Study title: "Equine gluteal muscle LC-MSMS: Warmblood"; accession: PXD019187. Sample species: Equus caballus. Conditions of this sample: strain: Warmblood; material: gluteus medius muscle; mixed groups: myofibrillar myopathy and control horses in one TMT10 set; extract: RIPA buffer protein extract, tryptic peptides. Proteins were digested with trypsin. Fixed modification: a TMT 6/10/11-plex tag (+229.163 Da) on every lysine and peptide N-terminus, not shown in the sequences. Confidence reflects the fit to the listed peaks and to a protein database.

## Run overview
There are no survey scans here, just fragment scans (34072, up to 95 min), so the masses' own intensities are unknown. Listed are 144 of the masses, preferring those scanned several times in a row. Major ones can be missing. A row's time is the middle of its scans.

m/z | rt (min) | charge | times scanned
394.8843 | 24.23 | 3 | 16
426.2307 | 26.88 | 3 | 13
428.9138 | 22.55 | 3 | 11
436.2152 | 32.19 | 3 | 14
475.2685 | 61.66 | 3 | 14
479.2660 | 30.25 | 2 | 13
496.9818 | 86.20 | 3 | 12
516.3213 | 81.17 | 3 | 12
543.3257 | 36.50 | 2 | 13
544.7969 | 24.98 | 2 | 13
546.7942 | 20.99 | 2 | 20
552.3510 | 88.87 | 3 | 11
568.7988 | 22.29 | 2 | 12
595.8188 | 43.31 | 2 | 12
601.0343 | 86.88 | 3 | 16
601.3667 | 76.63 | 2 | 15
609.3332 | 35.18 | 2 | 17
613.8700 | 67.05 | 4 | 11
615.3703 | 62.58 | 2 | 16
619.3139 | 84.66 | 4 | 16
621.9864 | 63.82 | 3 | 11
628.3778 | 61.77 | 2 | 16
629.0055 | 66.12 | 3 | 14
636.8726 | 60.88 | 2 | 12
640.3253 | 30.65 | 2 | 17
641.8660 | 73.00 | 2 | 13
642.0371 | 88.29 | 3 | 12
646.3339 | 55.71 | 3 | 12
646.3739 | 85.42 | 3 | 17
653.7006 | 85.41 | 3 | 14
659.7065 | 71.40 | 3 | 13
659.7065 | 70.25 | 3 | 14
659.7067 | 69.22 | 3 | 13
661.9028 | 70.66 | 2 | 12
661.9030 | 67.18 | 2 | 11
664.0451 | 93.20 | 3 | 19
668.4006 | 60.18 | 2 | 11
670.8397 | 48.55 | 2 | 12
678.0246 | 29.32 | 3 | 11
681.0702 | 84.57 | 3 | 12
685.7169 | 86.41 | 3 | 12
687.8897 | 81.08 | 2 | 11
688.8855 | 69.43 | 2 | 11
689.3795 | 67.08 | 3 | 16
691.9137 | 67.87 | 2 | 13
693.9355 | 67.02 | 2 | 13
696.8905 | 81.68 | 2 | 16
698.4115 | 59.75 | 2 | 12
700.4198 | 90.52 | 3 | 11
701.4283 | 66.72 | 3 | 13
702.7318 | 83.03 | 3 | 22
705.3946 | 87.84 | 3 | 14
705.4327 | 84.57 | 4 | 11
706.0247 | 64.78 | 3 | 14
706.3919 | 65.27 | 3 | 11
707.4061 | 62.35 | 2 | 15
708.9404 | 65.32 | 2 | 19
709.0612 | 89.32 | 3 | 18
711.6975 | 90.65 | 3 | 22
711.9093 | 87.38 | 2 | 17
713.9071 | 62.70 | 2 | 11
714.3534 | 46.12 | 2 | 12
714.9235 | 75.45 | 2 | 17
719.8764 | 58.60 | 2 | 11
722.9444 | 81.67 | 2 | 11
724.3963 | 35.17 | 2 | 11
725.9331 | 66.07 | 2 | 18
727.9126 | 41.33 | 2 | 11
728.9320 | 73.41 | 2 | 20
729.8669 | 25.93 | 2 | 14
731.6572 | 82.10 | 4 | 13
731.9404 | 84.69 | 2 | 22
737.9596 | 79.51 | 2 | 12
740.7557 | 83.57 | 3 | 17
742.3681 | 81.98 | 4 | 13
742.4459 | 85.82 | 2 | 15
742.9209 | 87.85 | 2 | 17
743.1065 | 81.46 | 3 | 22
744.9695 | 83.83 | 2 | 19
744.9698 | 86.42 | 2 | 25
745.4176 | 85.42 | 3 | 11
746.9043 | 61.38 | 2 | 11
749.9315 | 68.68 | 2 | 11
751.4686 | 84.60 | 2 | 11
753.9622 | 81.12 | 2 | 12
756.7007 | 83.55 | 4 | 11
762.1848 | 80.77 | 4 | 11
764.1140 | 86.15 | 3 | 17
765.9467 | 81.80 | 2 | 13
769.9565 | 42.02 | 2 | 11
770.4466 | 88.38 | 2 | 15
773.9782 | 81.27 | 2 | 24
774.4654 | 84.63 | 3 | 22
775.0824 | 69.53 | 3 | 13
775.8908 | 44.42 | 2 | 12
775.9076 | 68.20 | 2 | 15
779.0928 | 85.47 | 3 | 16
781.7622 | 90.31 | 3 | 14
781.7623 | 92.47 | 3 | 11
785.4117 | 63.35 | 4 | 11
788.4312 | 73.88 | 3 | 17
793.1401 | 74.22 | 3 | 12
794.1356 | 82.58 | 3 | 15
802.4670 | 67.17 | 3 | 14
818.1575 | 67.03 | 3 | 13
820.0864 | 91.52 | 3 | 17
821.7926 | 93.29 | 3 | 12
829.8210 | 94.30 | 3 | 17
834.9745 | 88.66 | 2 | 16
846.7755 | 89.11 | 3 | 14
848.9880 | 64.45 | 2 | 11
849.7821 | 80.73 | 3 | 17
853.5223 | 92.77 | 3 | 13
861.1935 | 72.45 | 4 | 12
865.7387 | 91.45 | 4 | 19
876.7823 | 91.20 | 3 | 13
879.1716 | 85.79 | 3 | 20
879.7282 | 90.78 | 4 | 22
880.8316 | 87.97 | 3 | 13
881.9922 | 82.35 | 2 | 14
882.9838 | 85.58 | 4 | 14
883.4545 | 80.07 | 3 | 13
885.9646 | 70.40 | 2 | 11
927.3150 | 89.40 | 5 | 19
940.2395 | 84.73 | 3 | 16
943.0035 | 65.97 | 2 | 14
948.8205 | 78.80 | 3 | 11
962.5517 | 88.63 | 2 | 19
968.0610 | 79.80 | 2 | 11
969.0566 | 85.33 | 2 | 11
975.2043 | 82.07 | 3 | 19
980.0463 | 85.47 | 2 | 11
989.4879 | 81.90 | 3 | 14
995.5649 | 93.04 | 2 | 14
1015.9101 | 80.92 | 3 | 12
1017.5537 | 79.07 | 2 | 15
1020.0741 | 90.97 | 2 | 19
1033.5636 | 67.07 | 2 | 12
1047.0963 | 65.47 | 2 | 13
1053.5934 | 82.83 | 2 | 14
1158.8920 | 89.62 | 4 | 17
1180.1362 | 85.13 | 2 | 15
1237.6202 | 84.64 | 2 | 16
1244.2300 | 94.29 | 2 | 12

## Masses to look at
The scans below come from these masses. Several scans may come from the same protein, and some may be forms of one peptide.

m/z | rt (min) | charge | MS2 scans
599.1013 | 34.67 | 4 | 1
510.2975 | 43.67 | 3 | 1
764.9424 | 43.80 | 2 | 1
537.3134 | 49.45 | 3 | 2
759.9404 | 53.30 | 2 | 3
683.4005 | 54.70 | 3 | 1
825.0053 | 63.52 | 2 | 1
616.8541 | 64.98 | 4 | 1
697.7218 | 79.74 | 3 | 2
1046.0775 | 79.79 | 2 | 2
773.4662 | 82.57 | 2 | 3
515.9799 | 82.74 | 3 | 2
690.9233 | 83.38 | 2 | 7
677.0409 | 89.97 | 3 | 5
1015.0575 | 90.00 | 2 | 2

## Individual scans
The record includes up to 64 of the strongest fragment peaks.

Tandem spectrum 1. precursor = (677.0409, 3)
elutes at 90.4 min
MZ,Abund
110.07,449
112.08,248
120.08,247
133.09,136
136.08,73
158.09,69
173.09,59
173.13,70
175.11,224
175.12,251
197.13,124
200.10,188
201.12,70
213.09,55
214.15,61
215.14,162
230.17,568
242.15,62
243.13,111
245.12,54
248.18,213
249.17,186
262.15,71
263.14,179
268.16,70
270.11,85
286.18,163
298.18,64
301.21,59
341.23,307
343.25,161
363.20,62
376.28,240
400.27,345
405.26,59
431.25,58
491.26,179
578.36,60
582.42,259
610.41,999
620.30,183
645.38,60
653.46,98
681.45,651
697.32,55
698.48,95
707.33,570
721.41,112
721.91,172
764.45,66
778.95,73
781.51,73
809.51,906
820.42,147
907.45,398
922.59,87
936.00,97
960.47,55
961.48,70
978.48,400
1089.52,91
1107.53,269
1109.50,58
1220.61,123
Candidate peptides:
1. LGPLAQIEASLSEQTSR (prob. 0.99)
Peak labels: 158.09 [y1-NH3]; 173.13 [int. SL-CO]; 175.12 [y1]; 200.10 [int. AQ]; 201.12 [int. SL]; 214.15 [int. QI-CO]; 215.14 [int. IE-CO]; 230.17 [tag ion]; 242.15 [int. QI]; 243.13 [int. IE]; 245.12 [y2-NH3]; 262.15 [y2]; 268.16 [int. GPL]; 343.25 [b1]; 363.20 [y3]; 400.27 [b2]; 491.26 [y4]; 582.42 [a4]; 610.41 [b4]; 620.30 [y5]; 653.46 [a5]; 681.45 [b5]; 707.33 [y6]; 781.51 [a6]; 809.51 [b6]; 820.42 [y7]; 907.45 [y8]; 922.59 [b7]; 960.47 [y9-H2O]; 978.48 [y9]; 1089.52 [y10-H2O]; 1107.53 [y10]; 1220.61 [y11]

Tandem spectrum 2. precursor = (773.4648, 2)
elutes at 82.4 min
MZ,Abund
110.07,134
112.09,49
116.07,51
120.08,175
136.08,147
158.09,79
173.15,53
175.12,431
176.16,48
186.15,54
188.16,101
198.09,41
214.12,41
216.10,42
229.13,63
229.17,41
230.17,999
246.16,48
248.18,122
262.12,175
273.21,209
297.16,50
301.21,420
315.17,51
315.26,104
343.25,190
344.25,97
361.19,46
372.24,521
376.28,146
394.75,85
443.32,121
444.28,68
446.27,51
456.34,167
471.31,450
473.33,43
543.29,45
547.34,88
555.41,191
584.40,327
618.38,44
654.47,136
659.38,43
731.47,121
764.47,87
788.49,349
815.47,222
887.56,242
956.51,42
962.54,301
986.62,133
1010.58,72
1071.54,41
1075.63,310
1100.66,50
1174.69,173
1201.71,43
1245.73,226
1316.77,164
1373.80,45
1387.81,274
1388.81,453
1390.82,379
Candidate peptides:
1. AAVLFGVVNTVAR (prob. 0.99)
Peak labels: 112.09 [imm(R-NH3)]; 120.08 [imm(F)]; 158.09 [y1-NH3]; 175.12 [y1]; 198.09 [int. NT-H2O]; 214.12 [int. VN]; 216.10 [int. NT]; 229.13 [y2-NH3]; 230.17 [tag ion]; 246.16 [y2]; 273.21 [a1]; 297.16 [int. VNT-H2O]; 301.21 [b1]; 315.17 [int. VNT]; 344.25 [a2]; 372.24 [b2]; 443.32 [a3]; 446.27 [y4]; 471.31 [b3]; 543.29 [y5-NH3]; 584.40 [b4]; 659.38 [y6]; 731.47 [b5]; 764.47 [prec-H2O++]; 788.49 [b6]; 815.47 [y8]; 887.56 [b7]; 962.54 [y9]; 986.62 [b8]; 1075.63 [y10]; 1100.66 [b9]; 1174.69 [y11]; 1201.71 [b10]; 1245.73 [y12]

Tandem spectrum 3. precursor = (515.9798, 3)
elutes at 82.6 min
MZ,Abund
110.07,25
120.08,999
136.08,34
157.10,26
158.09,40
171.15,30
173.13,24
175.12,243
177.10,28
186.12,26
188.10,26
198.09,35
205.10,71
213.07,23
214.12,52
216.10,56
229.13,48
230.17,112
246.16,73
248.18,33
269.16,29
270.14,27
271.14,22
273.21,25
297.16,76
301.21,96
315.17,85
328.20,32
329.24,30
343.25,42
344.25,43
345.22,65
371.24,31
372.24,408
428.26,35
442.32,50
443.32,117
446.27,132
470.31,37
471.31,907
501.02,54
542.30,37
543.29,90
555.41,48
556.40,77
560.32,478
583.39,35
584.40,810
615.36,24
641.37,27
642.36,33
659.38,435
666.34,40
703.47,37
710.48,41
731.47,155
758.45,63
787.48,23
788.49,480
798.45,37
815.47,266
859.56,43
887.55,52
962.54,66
Same neutral mass as scan 2, at another charge and at about the same time. The peaks in common include scan 2's b6, b7, y1, y2, y4, y6, y8 and y9.
Candidate peptides:
1. AAVLFGVVNTVAR (prob. 0.99)
Peak labels: 120.08 [imm(F)]; 157.10 [int. GV]; 158.09 [y1-NH3]; 175.12 [y1]; 177.10 [int. FG-CO]; 186.12 [int. VN-CO]; 188.10 [int. NT-CO]; 198.09 [int. NT-H2O]; 205.10 [int. FG]; 214.12 [int. VN]; 216.10 [int. NT]; 229.13 [y2-NH3]; 230.17 [tag ion]; 246.16 [y2]; 273.21 [a1]; 297.16 [int. VNT-H2O]; 301.21 [b1]; 315.17 [int. VNT]; 328.20 [y3-NH3]; 344.25 [a2]; 345.22 [y3]; 372.24 [b2]; 428.26 [y4-H2O]; 443.32 [a3]; 446.27 [y4]; 471.31 [b3]; 542.30 [y5-H2O]; 543.29 [y5-NH3]; 556.40 [a4]; 560.32 [y5]; 584.40 [b4]; 641.37 [y6-H2O]; 642.36 [y6-NH3]; 659.38 [y6]; 703.47 [a5]; 731.47 [b5]; 758.45 [y7]; 788.49 [b6]; 798.45 [y8-NH3]; 815.47 [y8]; 859.56 [a7]; 887.55 [b7]; 962.54 [y9]

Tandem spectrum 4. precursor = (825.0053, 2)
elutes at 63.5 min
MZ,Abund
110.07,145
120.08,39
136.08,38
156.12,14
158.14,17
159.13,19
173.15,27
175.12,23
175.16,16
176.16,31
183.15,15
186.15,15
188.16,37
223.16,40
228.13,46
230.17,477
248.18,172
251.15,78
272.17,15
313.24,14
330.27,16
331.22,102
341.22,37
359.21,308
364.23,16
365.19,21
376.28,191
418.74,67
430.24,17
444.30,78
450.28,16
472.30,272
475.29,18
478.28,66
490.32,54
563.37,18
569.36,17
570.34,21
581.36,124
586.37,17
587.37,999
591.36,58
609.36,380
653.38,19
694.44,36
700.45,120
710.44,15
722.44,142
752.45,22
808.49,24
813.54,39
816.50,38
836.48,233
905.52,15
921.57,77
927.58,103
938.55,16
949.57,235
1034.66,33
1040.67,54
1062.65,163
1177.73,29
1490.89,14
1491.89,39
Candidate peptides:
1. ELHINLIPNK (prob. 0.99)
Peak labels: 110.07 [imm(H)]; 223.16 [int. LH-CO]; 228.13 [int. IN]; 230.17 [tag ion]; 251.15 [int. LH]; 331.22 [a1]; 341.22 [int. INL]; 359.21 [b1]; 364.23 [int. LHI]; 365.19 [int. HIN]; 376.28 [y1]; 418.74 [b5++]; 444.30 [a2]; 472.30 [b2]; 475.29 [b6++]; 478.28 [int. LHIN]; 490.32 [y2]; 569.36 [y3-H2O]; 570.34 [y3-NH3]; 581.36 [a3]; 587.37 [y3]; 609.36 [b3]; 694.44 [a4]; 700.45 [y4]; 722.44 [b4]; 808.49 [a5]; 813.54 [y5]; 816.50 [prec-NH3++]; 836.48 [b5]; 921.57 [a6]; 927.58 [y6]; 949.57 [b6]; 1034.66 [a7]; 1040.67 [y7]; 1062.65 [b7]; 1177.73 [y8]

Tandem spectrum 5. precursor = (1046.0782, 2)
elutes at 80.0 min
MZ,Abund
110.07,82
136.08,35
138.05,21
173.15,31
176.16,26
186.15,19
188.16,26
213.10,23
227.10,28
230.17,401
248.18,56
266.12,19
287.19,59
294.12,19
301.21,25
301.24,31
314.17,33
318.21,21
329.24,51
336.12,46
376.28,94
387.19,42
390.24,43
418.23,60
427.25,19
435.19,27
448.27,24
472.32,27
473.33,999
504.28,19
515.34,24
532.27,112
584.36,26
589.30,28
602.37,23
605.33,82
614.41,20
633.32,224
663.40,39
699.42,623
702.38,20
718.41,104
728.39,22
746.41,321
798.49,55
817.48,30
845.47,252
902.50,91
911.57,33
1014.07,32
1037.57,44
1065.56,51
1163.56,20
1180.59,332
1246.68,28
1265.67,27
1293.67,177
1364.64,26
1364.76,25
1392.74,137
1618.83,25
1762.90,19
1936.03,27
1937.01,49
Candidate peptides:
1. GMNTLVGYDLVPEPK (prob. 0.99)
Peak labels: 136.08 [imm(Y)]; 227.10 [int. PE]; 230.17 [tag ion]; 287.19 [b1]; 336.12 [int. GYD]; 376.28 [y1]; 390.24 [a2]; 418.23 [b2]; 435.19 [int. VGYD]; 473.33 [y2]; 504.28 [a3]; 532.27 [b3]; 584.36 [y3-H2O]; 602.37 [y3]; 605.33 [a4]; 633.32 [b4]; 699.42 [y4]; 718.41 [a5]; 728.39 [b5-H2O]; 746.41 [b5]; 798.49 [y5]; 817.48 [a6]; 845.47 [b6]; 902.50 [b7]; 911.57 [y6]; 1037.57 [prec-NH3++]; 1065.56 [b8]; 1163.56 [b9-NH3]; 1180.59 [b9]; 1246.68 [y9]; 1265.67 [a10]; 1293.67 [b10]; 1392.74 [b11]; 1618.83 [b13]

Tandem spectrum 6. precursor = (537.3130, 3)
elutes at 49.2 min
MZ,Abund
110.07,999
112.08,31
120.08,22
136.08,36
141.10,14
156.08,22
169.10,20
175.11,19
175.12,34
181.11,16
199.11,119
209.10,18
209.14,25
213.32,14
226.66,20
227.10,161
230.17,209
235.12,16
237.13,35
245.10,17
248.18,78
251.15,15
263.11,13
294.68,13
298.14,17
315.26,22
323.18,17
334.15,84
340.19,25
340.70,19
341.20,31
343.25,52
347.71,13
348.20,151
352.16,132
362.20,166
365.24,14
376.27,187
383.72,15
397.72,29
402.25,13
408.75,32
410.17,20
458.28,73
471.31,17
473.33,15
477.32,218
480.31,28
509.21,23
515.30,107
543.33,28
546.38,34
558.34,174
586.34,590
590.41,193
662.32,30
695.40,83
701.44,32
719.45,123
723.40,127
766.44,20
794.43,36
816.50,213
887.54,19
Candidate peptides:
1. LDGAHAPELTK (prob. 0.99)
Peak labels: 110.07 [imm(H)]; 141.10 [int. AP-CO]; 169.10 [int. AP]; 181.11 [int. AH-CO]; 199.11 [int. PE-CO]; 209.10 [int. AH]; 227.10 [int. PE]; 230.17 [tag ion]; 298.14 [int. APE]; 315.26 [a1]; 340.19 [int. PEL]; 343.25 [b1]; 362.20 [b5++]; 376.27 [y1]; 397.72 [b6++]; 408.75 [y5++]; 458.28 [b2]; 477.32 [y2]; 515.30 [b3]; 558.34 [a4]; 586.34 [b4]; 590.41 [y3]; 695.40 [a5]; 701.44 [y4-H2O]; 719.45 [y4]; 723.40 [b5]; 766.44 [a6]; 794.43 [b6]; 816.50 [y5]; 887.54 [y6]

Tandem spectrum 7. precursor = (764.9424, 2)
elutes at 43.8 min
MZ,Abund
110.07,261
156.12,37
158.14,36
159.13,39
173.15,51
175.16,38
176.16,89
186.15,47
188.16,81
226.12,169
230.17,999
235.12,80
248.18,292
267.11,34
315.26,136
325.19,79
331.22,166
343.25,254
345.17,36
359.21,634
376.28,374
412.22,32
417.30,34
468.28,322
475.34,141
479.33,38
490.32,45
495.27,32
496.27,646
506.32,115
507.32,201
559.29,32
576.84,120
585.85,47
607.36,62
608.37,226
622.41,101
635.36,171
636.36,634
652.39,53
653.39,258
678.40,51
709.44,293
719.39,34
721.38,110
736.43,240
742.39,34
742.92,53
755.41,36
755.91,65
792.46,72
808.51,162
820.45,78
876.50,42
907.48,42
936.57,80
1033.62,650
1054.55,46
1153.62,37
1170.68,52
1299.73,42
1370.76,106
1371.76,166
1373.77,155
Candidate peptides:
1. EHPQVSFVK (prob. 0.99)
Peak labels: 110.07 [imm(H)]; 226.12 [int. PQ]; 230.17 [tag ion]; 235.12 [int. HP]; 325.19 [int. PQV]; 331.22 [a1]; 359.21 [b1]; 376.28 [y1]; 412.22 [int. PQVS]; 468.28 [a2]; 475.34 [y2]; 496.27 [b2]; 559.29 [int. PQVSF]; 576.84 [y8-H2O++]; 585.85 [y8++]; 622.41 [y3]; 709.44 [y4]; 721.38 [b4]; 792.46 [a5]; 808.51 [y5]; 820.45 [b5]; 907.48 [b6]; 936.57 [y6]; 1033.62 [y7]; 1054.55 [b7]; 1153.62 [b8]; 1170.68 [y8]

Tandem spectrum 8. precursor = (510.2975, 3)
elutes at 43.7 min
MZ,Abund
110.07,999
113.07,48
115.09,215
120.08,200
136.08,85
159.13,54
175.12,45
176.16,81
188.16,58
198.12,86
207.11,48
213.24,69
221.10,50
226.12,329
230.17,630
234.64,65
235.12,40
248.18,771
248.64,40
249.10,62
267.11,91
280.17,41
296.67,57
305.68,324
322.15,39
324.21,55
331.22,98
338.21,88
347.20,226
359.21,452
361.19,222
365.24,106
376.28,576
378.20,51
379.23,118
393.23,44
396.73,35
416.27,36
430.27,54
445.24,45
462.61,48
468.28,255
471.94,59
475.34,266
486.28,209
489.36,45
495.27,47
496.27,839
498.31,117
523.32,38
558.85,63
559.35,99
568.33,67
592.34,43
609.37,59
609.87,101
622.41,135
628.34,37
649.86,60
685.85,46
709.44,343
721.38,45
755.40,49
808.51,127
Same neutral mass as scan 7, in a different charge state and at about the same time. Shared peaks include scan 7's b1, b2, b4, y1, y2, y3, y4 and y5.
Candidate peptides:
1. EHPQVSFVK (prob. 0.99)
Peak labels: 110.07 [imm(H)]; 120.08 [imm(F)]; 198.12 [int. PQ-CO]; 226.12 [int. PQ]; 230.17 [tag ion]; 235.12 [int. HP]; 248.64 [b2++]; 331.22 [a1]; 359.21 [b1]; 361.19 [b4++]; 376.28 [y1]; 445.24 [b6-H2O++]; 468.28 [a2]; 475.34 [y2]; 496.27 [b2]; 622.41 [y3]; 709.44 [y4]; 721.38 [b4]; 808.51 [y5]

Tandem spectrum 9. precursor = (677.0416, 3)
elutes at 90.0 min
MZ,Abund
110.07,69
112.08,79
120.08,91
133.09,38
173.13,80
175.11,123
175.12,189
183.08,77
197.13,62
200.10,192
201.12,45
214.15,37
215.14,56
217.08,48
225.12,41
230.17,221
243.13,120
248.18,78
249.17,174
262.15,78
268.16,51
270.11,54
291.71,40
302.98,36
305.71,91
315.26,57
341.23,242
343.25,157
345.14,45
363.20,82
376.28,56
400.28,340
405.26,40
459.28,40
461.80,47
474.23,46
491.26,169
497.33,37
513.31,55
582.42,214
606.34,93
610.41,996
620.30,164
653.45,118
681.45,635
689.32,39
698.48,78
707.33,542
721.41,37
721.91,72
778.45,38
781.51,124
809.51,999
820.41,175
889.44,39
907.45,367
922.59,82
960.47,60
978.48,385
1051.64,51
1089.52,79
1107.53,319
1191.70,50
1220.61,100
Same precursor as scan 1 and at about the same time. Shared peaks include that scan's y4, y5, y6, y7, y8, y9, y10 and y11.
Candidate peptides:
1. LGPLAQIEASLSEQTSR (prob. 0.99)
Peak labels: 173.13 [int. SL-CO]; 175.12 [y1]; 200.10 [int. AQ]; 201.12 [int. SL]; 215.14 [int. IE-CO]; 217.08 [int. SE]; 225.12 [int. IE-H2O]; 230.17 [tag ion]; 243.13 [int. IE]; 262.15 [y2]; 268.16 [int. GPL]; 315.26 [a1]; 343.25 [b1]; 345.14 [int. SEQ]; 363.20 [y3]; 400.28 [b2]; 474.23 [y4-NH3]; 491.26 [y4]; 497.33 [b3]; 582.42 [a4]; 610.41 [b4]; 620.30 [y5]; 653.45 [a5]; 681.45 [b5]; 689.32 [y6-H2O]; 707.33 [y6]; 781.51 [a6]; 809.51 [b6]; 820.41 [y7]; 889.44 [y8-H2O]; 907.45 [y8]; 922.59 [b7]; 960.47 [y9-H2O]; 978.48 [y9]; 1051.64 [b8]; 1089.52 [y10-H2O]; 1107.53 [y10]; 1191.70 [b10-H2O]; 1220.61 [y11]

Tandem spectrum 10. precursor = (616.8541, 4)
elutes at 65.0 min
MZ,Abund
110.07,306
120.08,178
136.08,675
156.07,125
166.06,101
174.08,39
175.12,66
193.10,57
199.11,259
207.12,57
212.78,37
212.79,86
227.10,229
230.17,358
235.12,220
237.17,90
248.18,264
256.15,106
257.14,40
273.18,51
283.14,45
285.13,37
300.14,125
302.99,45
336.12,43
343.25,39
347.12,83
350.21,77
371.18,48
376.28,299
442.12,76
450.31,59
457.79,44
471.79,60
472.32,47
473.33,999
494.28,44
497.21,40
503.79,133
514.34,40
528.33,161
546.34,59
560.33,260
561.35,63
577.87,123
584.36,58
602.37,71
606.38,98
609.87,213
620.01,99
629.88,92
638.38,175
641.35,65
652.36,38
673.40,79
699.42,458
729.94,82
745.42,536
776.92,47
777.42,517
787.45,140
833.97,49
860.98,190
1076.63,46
Compared with scan 5, the neutral mass is about 373.25 Da heavier. Recurring here: that scan's y1, y2, y3 and y4.
Candidate peptides:
1. KGM(ox)NTLVGYDLVPEPK (prob. 0.99)
Peak labels: 136.08 [imm(Y)]; 199.11 [int. PE-CO]; 227.10 [int. PE]; 230.17 [tag ion]; 237.17 [y2++]; 336.12 [int. GYD]; 350.21 [y4++]; 376.28 [y1]; 473.33 [y2]; 503.79 [b5++]; 560.33 [b6++]; 584.36 [y3-H2O]; 602.37 [y3]; 609.87 [b7++]; 638.38 [b8++]; 699.42 [y4]; 777.42 [b10++]; 833.97 [b11++]

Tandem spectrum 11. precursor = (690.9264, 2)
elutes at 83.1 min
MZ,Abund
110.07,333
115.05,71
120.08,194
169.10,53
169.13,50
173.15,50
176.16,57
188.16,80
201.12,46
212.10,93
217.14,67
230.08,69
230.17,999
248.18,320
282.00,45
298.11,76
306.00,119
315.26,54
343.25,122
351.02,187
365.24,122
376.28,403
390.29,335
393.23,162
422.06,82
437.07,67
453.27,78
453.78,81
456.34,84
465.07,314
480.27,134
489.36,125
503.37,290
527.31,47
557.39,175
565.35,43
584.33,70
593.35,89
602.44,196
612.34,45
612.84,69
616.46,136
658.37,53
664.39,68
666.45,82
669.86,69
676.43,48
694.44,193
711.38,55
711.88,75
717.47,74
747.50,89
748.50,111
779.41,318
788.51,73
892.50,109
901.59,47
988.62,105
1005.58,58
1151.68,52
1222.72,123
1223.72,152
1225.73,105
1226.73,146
Candidate peptides:
1. YSLADLLK (prob. 0.99)
Peak labels: 230.17 [tag ion]; 365.24 [a1]; 376.28 [y1]; 393.23 [b1]; 480.27 [b2]; 489.36 [y2]; 565.35 [a3]; 593.35 [b3]; 602.44 [y3]; 664.39 [b4]; 717.47 [y4]; 779.41 [b5]; 788.51 [y5]; 892.50 [b6]; 901.59 [y6]; 988.62 [y7]; 1005.58 [b7]

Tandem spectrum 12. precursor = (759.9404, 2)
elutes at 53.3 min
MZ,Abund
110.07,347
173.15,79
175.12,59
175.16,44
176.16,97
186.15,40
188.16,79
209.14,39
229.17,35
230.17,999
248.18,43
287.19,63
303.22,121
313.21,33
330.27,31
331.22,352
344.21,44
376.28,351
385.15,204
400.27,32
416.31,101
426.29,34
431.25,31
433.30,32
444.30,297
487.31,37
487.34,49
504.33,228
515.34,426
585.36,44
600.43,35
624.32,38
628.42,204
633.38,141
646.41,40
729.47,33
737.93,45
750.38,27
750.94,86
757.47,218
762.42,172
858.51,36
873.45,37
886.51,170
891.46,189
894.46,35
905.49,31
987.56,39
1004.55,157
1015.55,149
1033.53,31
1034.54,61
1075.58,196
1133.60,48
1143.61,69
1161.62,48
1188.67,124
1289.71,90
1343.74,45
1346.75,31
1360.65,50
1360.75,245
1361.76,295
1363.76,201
Candidate peptides:
1. TLALEEEQK (prob. 0.99)
Peak labels: 230.17 [tag ion]; 303.22 [a1]; 331.22 [b1]; 376.28 [y1]; 416.31 [a2]; 426.29 [b2-H2O]; 444.30 [b2]; 487.31 [y2-NH3]; 487.34 [a3]; 504.33 [y2]; 515.34 [b3]; 600.43 [a4]; 628.42 [b4]; 633.38 [y3]; 729.47 [a5]; 750.94 [prec-H2O++]; 757.47 [b5]; 762.42 [y4]; 858.51 [a6]; 873.45 [y5-H2O]; 886.51 [b6]; 891.46 [y5]; 987.56 [a7]; 1004.55 [y6]; 1015.55 [b7]; 1075.58 [y7]; 1143.61 [b8]; 1188.67 [y8]

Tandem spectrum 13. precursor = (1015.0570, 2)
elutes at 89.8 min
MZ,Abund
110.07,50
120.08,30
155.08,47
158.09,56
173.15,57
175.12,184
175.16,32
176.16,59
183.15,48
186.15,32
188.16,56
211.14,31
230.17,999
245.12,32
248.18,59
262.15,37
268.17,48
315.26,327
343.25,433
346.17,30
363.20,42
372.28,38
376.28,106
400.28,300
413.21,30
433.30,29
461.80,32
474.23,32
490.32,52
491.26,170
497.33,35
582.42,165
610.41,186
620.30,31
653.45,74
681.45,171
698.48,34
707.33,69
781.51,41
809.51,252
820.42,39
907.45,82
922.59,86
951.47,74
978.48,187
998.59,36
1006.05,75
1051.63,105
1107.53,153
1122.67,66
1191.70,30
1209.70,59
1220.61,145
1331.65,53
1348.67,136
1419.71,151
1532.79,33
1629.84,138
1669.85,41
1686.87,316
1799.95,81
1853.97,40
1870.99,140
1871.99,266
The same neutral mass as scan 1, in a different charge state. Recurring here: scan 1's y4, y5, y6, y7, y8, y9, y10 and y11.
Candidate peptides:
1. LGPLAQIEASLSEQTSR (prob. 0.99)
Peak labels: 155.08 [int. GP]; 158.09 [y1-NH3]; 175.12 [y1]; 183.15 [int. PL-CO]; 211.14 [int. PL]; 230.17 [tag ion]; 245.12 [y2-NH3]; 262.15 [y2]; 268.17 [int. GPL]; 315.26 [a1]; 343.25 [b1]; 346.17 [y3-NH3]; 363.20 [y3]; 372.28 [a2]; 400.28 [b2]; 474.23 [y4-NH3]; 491.26 [y4]; 497.33 [b3]; 582.42 [a4]; 610.41 [b4]; 620.30 [y5]; 653.45 [a5]; 681.45 [b5]; 707.33 [y6]; 781.51 [a6]; 809.51 [b6]; 820.42 [y7]; 907.45 [y8]; 922.59 [b7]; 978.48 [y9]; 1006.05 [prec-H2O++]; 1051.63 [b8]; 1107.53 [y10]; 1122.67 [b9]; 1191.70 [b10-H2O]; 1209.70 [b10]; 1220.61 [y11]; 1331.65 [y12-NH3]; 1348.67 [y12]; 1419.71 [y13]; 1532.79 [y14]; 1629.84 [y15]; 1669.85 [y16-NH3]; 1686.87 [y16]

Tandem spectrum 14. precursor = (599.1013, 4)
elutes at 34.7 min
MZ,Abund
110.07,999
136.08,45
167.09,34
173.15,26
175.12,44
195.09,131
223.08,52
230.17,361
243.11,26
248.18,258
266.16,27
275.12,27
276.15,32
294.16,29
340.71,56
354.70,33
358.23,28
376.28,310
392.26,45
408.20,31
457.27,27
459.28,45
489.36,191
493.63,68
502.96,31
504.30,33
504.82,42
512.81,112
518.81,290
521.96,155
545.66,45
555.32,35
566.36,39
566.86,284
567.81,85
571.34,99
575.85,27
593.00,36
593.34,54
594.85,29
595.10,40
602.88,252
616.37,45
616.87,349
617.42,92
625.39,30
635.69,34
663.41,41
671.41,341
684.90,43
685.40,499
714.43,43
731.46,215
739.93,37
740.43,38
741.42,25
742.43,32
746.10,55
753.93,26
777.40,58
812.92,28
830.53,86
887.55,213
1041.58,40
Candidate peptides:
1. GATYGKPVHHGVNQLK (prob. 0.99)
Peak labels: 110.07 [imm(H)]; 136.08 [imm(Y)]; 167.09 [int. HG-CO]; 195.09 [int. HG]; 230.17 [tag ion]; 243.11 [int. NQ]; 275.12 [int. HH]; 294.16 [int. HGV]; 358.23 [b2]; 376.28 [y1]; 408.20 [int. HGVN]; 457.27 [b9+++]; 459.28 [b3]; 489.36 [y2]; 502.96 [b10+++]; 504.30 [y7-NH3++]; 512.81 [y7++]; 518.81 [b6++]; 521.96 [b11+++]; 593.00 [b13+++]; 593.34 [b13+++ isotope]; 594.85 [prec-NH3++++]; 595.10 [prec-NH3++++ isotope]; 616.87 [b8++]; 617.42 [y3]; 635.69 [b14+++]; 685.40 [b9++]; 714.43 [y4-NH3]; 731.46 [y4]; 753.93 [b10++]; 830.53 [y5]; 887.55 [y6]

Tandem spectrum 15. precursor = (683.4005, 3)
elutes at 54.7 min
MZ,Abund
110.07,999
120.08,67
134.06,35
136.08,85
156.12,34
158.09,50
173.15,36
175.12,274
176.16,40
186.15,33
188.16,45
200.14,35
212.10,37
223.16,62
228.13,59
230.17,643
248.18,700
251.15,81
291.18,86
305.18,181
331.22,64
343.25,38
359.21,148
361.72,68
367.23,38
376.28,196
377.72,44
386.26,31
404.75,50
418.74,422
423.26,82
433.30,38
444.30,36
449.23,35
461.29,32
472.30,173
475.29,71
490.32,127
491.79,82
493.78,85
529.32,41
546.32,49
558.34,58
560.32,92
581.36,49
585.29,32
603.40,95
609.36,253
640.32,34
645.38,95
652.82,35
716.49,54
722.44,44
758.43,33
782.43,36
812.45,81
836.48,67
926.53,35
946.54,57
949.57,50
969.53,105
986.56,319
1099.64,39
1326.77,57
Compared with scan 4, this peptide measures about 399.18 Da heavier. Recurring here: that scan's b1, b2, b3, b4, b5, b5++, b6 and b6++. Shifted by that mass: that scan's y3 to 986.56 (y6 here), y4 to 1099.64 (y7 here), y6 to 1326.77 (y9 here).
Candidate peptides:
1. ELHINLIPNKQDR (prob. 0.99)
Peak labels: 110.07 [imm(H)]; 158.09 [y1-NH3]; 175.12 [y1]; 200.14 [int. IN-CO]; 212.10 [int. PN]; 223.16 [int. LH-CO]; 228.13 [int. IN]; 230.17 [tag ion]; 251.15 [int. LH]; 305.18 [b3++]; 331.22 [a1]; 359.21 [b1]; 361.72 [b4++]; 418.74 [b5++]; 444.30 [a2]; 472.30 [b2]; 475.29 [b6++]; 493.78 [y6++]; 581.36 [a3]; 609.36 [b3]; 722.44 [b4]; 812.45 [int. PNKQD]; 836.48 [b5]; 949.57 [b6]; 969.53 [y6-NH3]; 986.56 [y6]; 1099.64 [y7]; 1326.77 [y9]

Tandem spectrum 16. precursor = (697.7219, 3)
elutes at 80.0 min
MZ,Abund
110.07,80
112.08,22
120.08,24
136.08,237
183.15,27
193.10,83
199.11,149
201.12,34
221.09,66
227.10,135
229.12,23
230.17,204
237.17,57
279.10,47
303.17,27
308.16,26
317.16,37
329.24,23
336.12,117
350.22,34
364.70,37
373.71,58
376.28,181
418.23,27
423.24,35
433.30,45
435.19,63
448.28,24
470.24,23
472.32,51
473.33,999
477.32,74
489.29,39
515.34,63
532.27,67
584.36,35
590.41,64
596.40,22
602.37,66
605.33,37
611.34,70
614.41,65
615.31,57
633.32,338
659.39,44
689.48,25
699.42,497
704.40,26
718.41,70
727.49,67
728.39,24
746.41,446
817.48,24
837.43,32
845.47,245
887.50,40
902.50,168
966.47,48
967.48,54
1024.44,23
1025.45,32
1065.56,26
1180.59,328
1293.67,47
The same neutral mass as scan 5, in a different charge state and at about the same time. Recurring here: that scan's b7, b8, b9, b10, y1, y2, y3 and y4.
Candidate peptides:
1. GMNTLVGYDLVPEPK (prob. 0.99)
Peak labels: 136.08 [imm(Y)]; 193.10 [int. GY-CO]; 199.11 [int. PE-CO]; 201.12 [int. DL-CO]; 221.09 [int. GY]; 227.10 [int. PE]; 229.12 [int. DL]; 230.17 [tag ion]; 237.17 [y2++]; 279.10 [int. YD]; 336.12 [int. GYD]; 350.22 [y4++]; 376.28 [y1]; 418.23 [b2]; 435.19 [int. VGYD]; 473.33 [y2]; 532.27 [b3]; 584.36 [y3-H2O]; 602.37 [y3]; 605.33 [a4]; 615.31 [b4-H2O]; 633.32 [b4]; 699.42 [y4]; 718.41 [a5]; 728.39 [b5-H2O]; 746.41 [b5]; 817.48 [a6]; 845.47 [b6]; 902.50 [b7]; 1065.56 [b8]; 1180.59 [b9]; 1293.67 [b10]
Likely co-fragmented peptide: AFYPEEISSM(ox)VLTK, charge 3, m/z 697.05; its peaks: 448.28 [b2]; 477.32 [y2]; 590.41 [y3]; 611.34 [b3]; 689.48 [y4]; 837.43 [b5]; 966.47 [b6]

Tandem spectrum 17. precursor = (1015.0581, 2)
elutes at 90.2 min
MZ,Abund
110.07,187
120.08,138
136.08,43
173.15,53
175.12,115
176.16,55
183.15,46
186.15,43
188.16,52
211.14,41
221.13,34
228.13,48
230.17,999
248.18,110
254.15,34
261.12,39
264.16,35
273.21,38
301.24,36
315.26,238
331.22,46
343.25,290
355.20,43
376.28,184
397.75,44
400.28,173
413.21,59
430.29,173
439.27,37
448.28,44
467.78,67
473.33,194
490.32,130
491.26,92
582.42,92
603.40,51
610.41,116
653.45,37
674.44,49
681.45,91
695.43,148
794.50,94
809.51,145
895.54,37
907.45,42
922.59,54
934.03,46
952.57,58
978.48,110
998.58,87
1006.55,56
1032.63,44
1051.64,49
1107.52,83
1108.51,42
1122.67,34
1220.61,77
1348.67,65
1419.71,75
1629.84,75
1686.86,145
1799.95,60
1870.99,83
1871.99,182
Same neutral mass as scan 1, in a different charge state and at about the same time. Recurring here: that scan's b6, b7, y1, y4, y8, y9, y10 and y11.
Candidate peptides:
1. LGPLAQIEASLSEQTSR (prob. 0.99)
Peak labels: 175.12 [y1]; 230.17 [tag ion]; 315.26 [a1]; 343.25 [b1]; 400.28 [b2]; 491.26 [y4]; 582.42 [a4]; 610.41 [b4]; 653.45 [a5]; 681.45 [b5]; 809.51 [b6]; 907.45 [y8]; 922.59 [b7]; 978.48 [y9]; 1006.55 [prec-NH3++]; 1051.64 [b8]; 1107.52 [y10]; 1122.67 [b9]; 1220.61 [y11]; 1348.67 [y12]; 1419.71 [y13]; 1629.84 [y15]; 1686.86 [y16]

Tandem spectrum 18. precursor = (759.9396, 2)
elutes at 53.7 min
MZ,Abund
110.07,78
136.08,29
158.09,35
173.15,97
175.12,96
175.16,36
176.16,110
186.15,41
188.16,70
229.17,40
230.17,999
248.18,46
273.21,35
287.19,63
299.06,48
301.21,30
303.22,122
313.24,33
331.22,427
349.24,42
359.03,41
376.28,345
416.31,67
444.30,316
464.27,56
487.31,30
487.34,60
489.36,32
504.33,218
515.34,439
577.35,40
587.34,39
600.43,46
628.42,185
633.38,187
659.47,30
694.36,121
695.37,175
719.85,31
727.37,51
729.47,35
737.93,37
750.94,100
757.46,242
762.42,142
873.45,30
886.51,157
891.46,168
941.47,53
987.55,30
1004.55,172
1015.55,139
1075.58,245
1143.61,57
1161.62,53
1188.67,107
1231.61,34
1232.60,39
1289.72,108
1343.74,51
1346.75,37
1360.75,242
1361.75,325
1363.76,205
The same precursor as scan 12 and at about the same time. The peaks in common include that scan's y1, y2, y3, y4, y5, y6, y7 and y8.
Candidate peptides:
1. TLALEEEQK (prob. 0.99)
Peak labels: 230.17 [tag ion]; 303.22 [a1]; 331.22 [b1]; 376.28 [y1]; 416.31 [a2]; 444.30 [b2]; 487.31 [y2-NH3]; 487.34 [a3]; 504.33 [y2]; 515.34 [b3]; 600.43 [a4]; 628.42 [b4]; 633.38 [y3]; 729.47 [a5]; 750.94 [prec-H2O++]; 757.46 [b5]; 762.42 [y4]; 873.45 [y5-H2O]; 886.51 [b6]; 891.46 [y5]; 987.55 [a7]; 1004.55 [y6]; 1015.55 [b7]; 1075.58 [y7]; 1143.61 [b8]; 1188.67 [y8]

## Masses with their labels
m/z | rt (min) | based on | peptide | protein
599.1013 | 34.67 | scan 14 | GATYGKPVHHGVNQLK | RPL15
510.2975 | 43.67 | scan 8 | EHPQVSFVK | GLRX3
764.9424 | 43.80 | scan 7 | EHPQVSFVK | GLRX3
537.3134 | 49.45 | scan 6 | LDGAHAPELTK | GLRX3
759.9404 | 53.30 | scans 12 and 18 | TLALEEEQK | CCDC13
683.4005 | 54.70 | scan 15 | ELHINLIPNKQDR | HSP90AA1
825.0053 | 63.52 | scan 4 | ELHINLIPNK | HSP90AA1
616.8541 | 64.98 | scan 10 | KGM(ox)NTLVGYDLVPEPK | COX5A
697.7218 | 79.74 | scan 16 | GMNTLVGYDLVPEPK | COX5A
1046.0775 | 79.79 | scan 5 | GMNTLVGYDLVPEPK | COX5A
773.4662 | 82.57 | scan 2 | AAVLFGVVNTVAR | CCDC13
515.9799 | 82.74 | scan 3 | AAVLFGVVNTVAR | CCDC13
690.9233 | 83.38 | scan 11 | YSLADLLK | CCDC13
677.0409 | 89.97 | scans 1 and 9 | LGPLAQIEASLSEQTSR | CCDC13
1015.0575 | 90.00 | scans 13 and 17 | LGPLAQIEASLSEQTSR | CCDC13

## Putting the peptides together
- Scans 1, 2, 3, 9, 11, 12, 13, 17 and 18: 4 peptides of Coiled-coil domain containing 13 (CCDC13, F7CSR9). These scans cover residues 293-300, 394-406, 500-516 and 580-588 of its 595 residues.
- Scans 4 and 15: 2 peptides of Heat shock protein HSP 90-alpha (HSP90AA1, Q9GKX7). These scans cover residues 75-87 of its 733 residues.
- Scans 5, 10 and 16: 2 peptides of Cytochrome c oxidase subunit 5A, mitochondrial (COX5A, A0A5F5Q0G4). These scans cover residues 74-89 of its 154 residues.
- Scans 6, 7 and 8: 2 peptides of Glutaredoxin 3 (GLRX3, A0A9L0TUL0). These scans cover residues 58-66 and 99-109 of its 342 residues.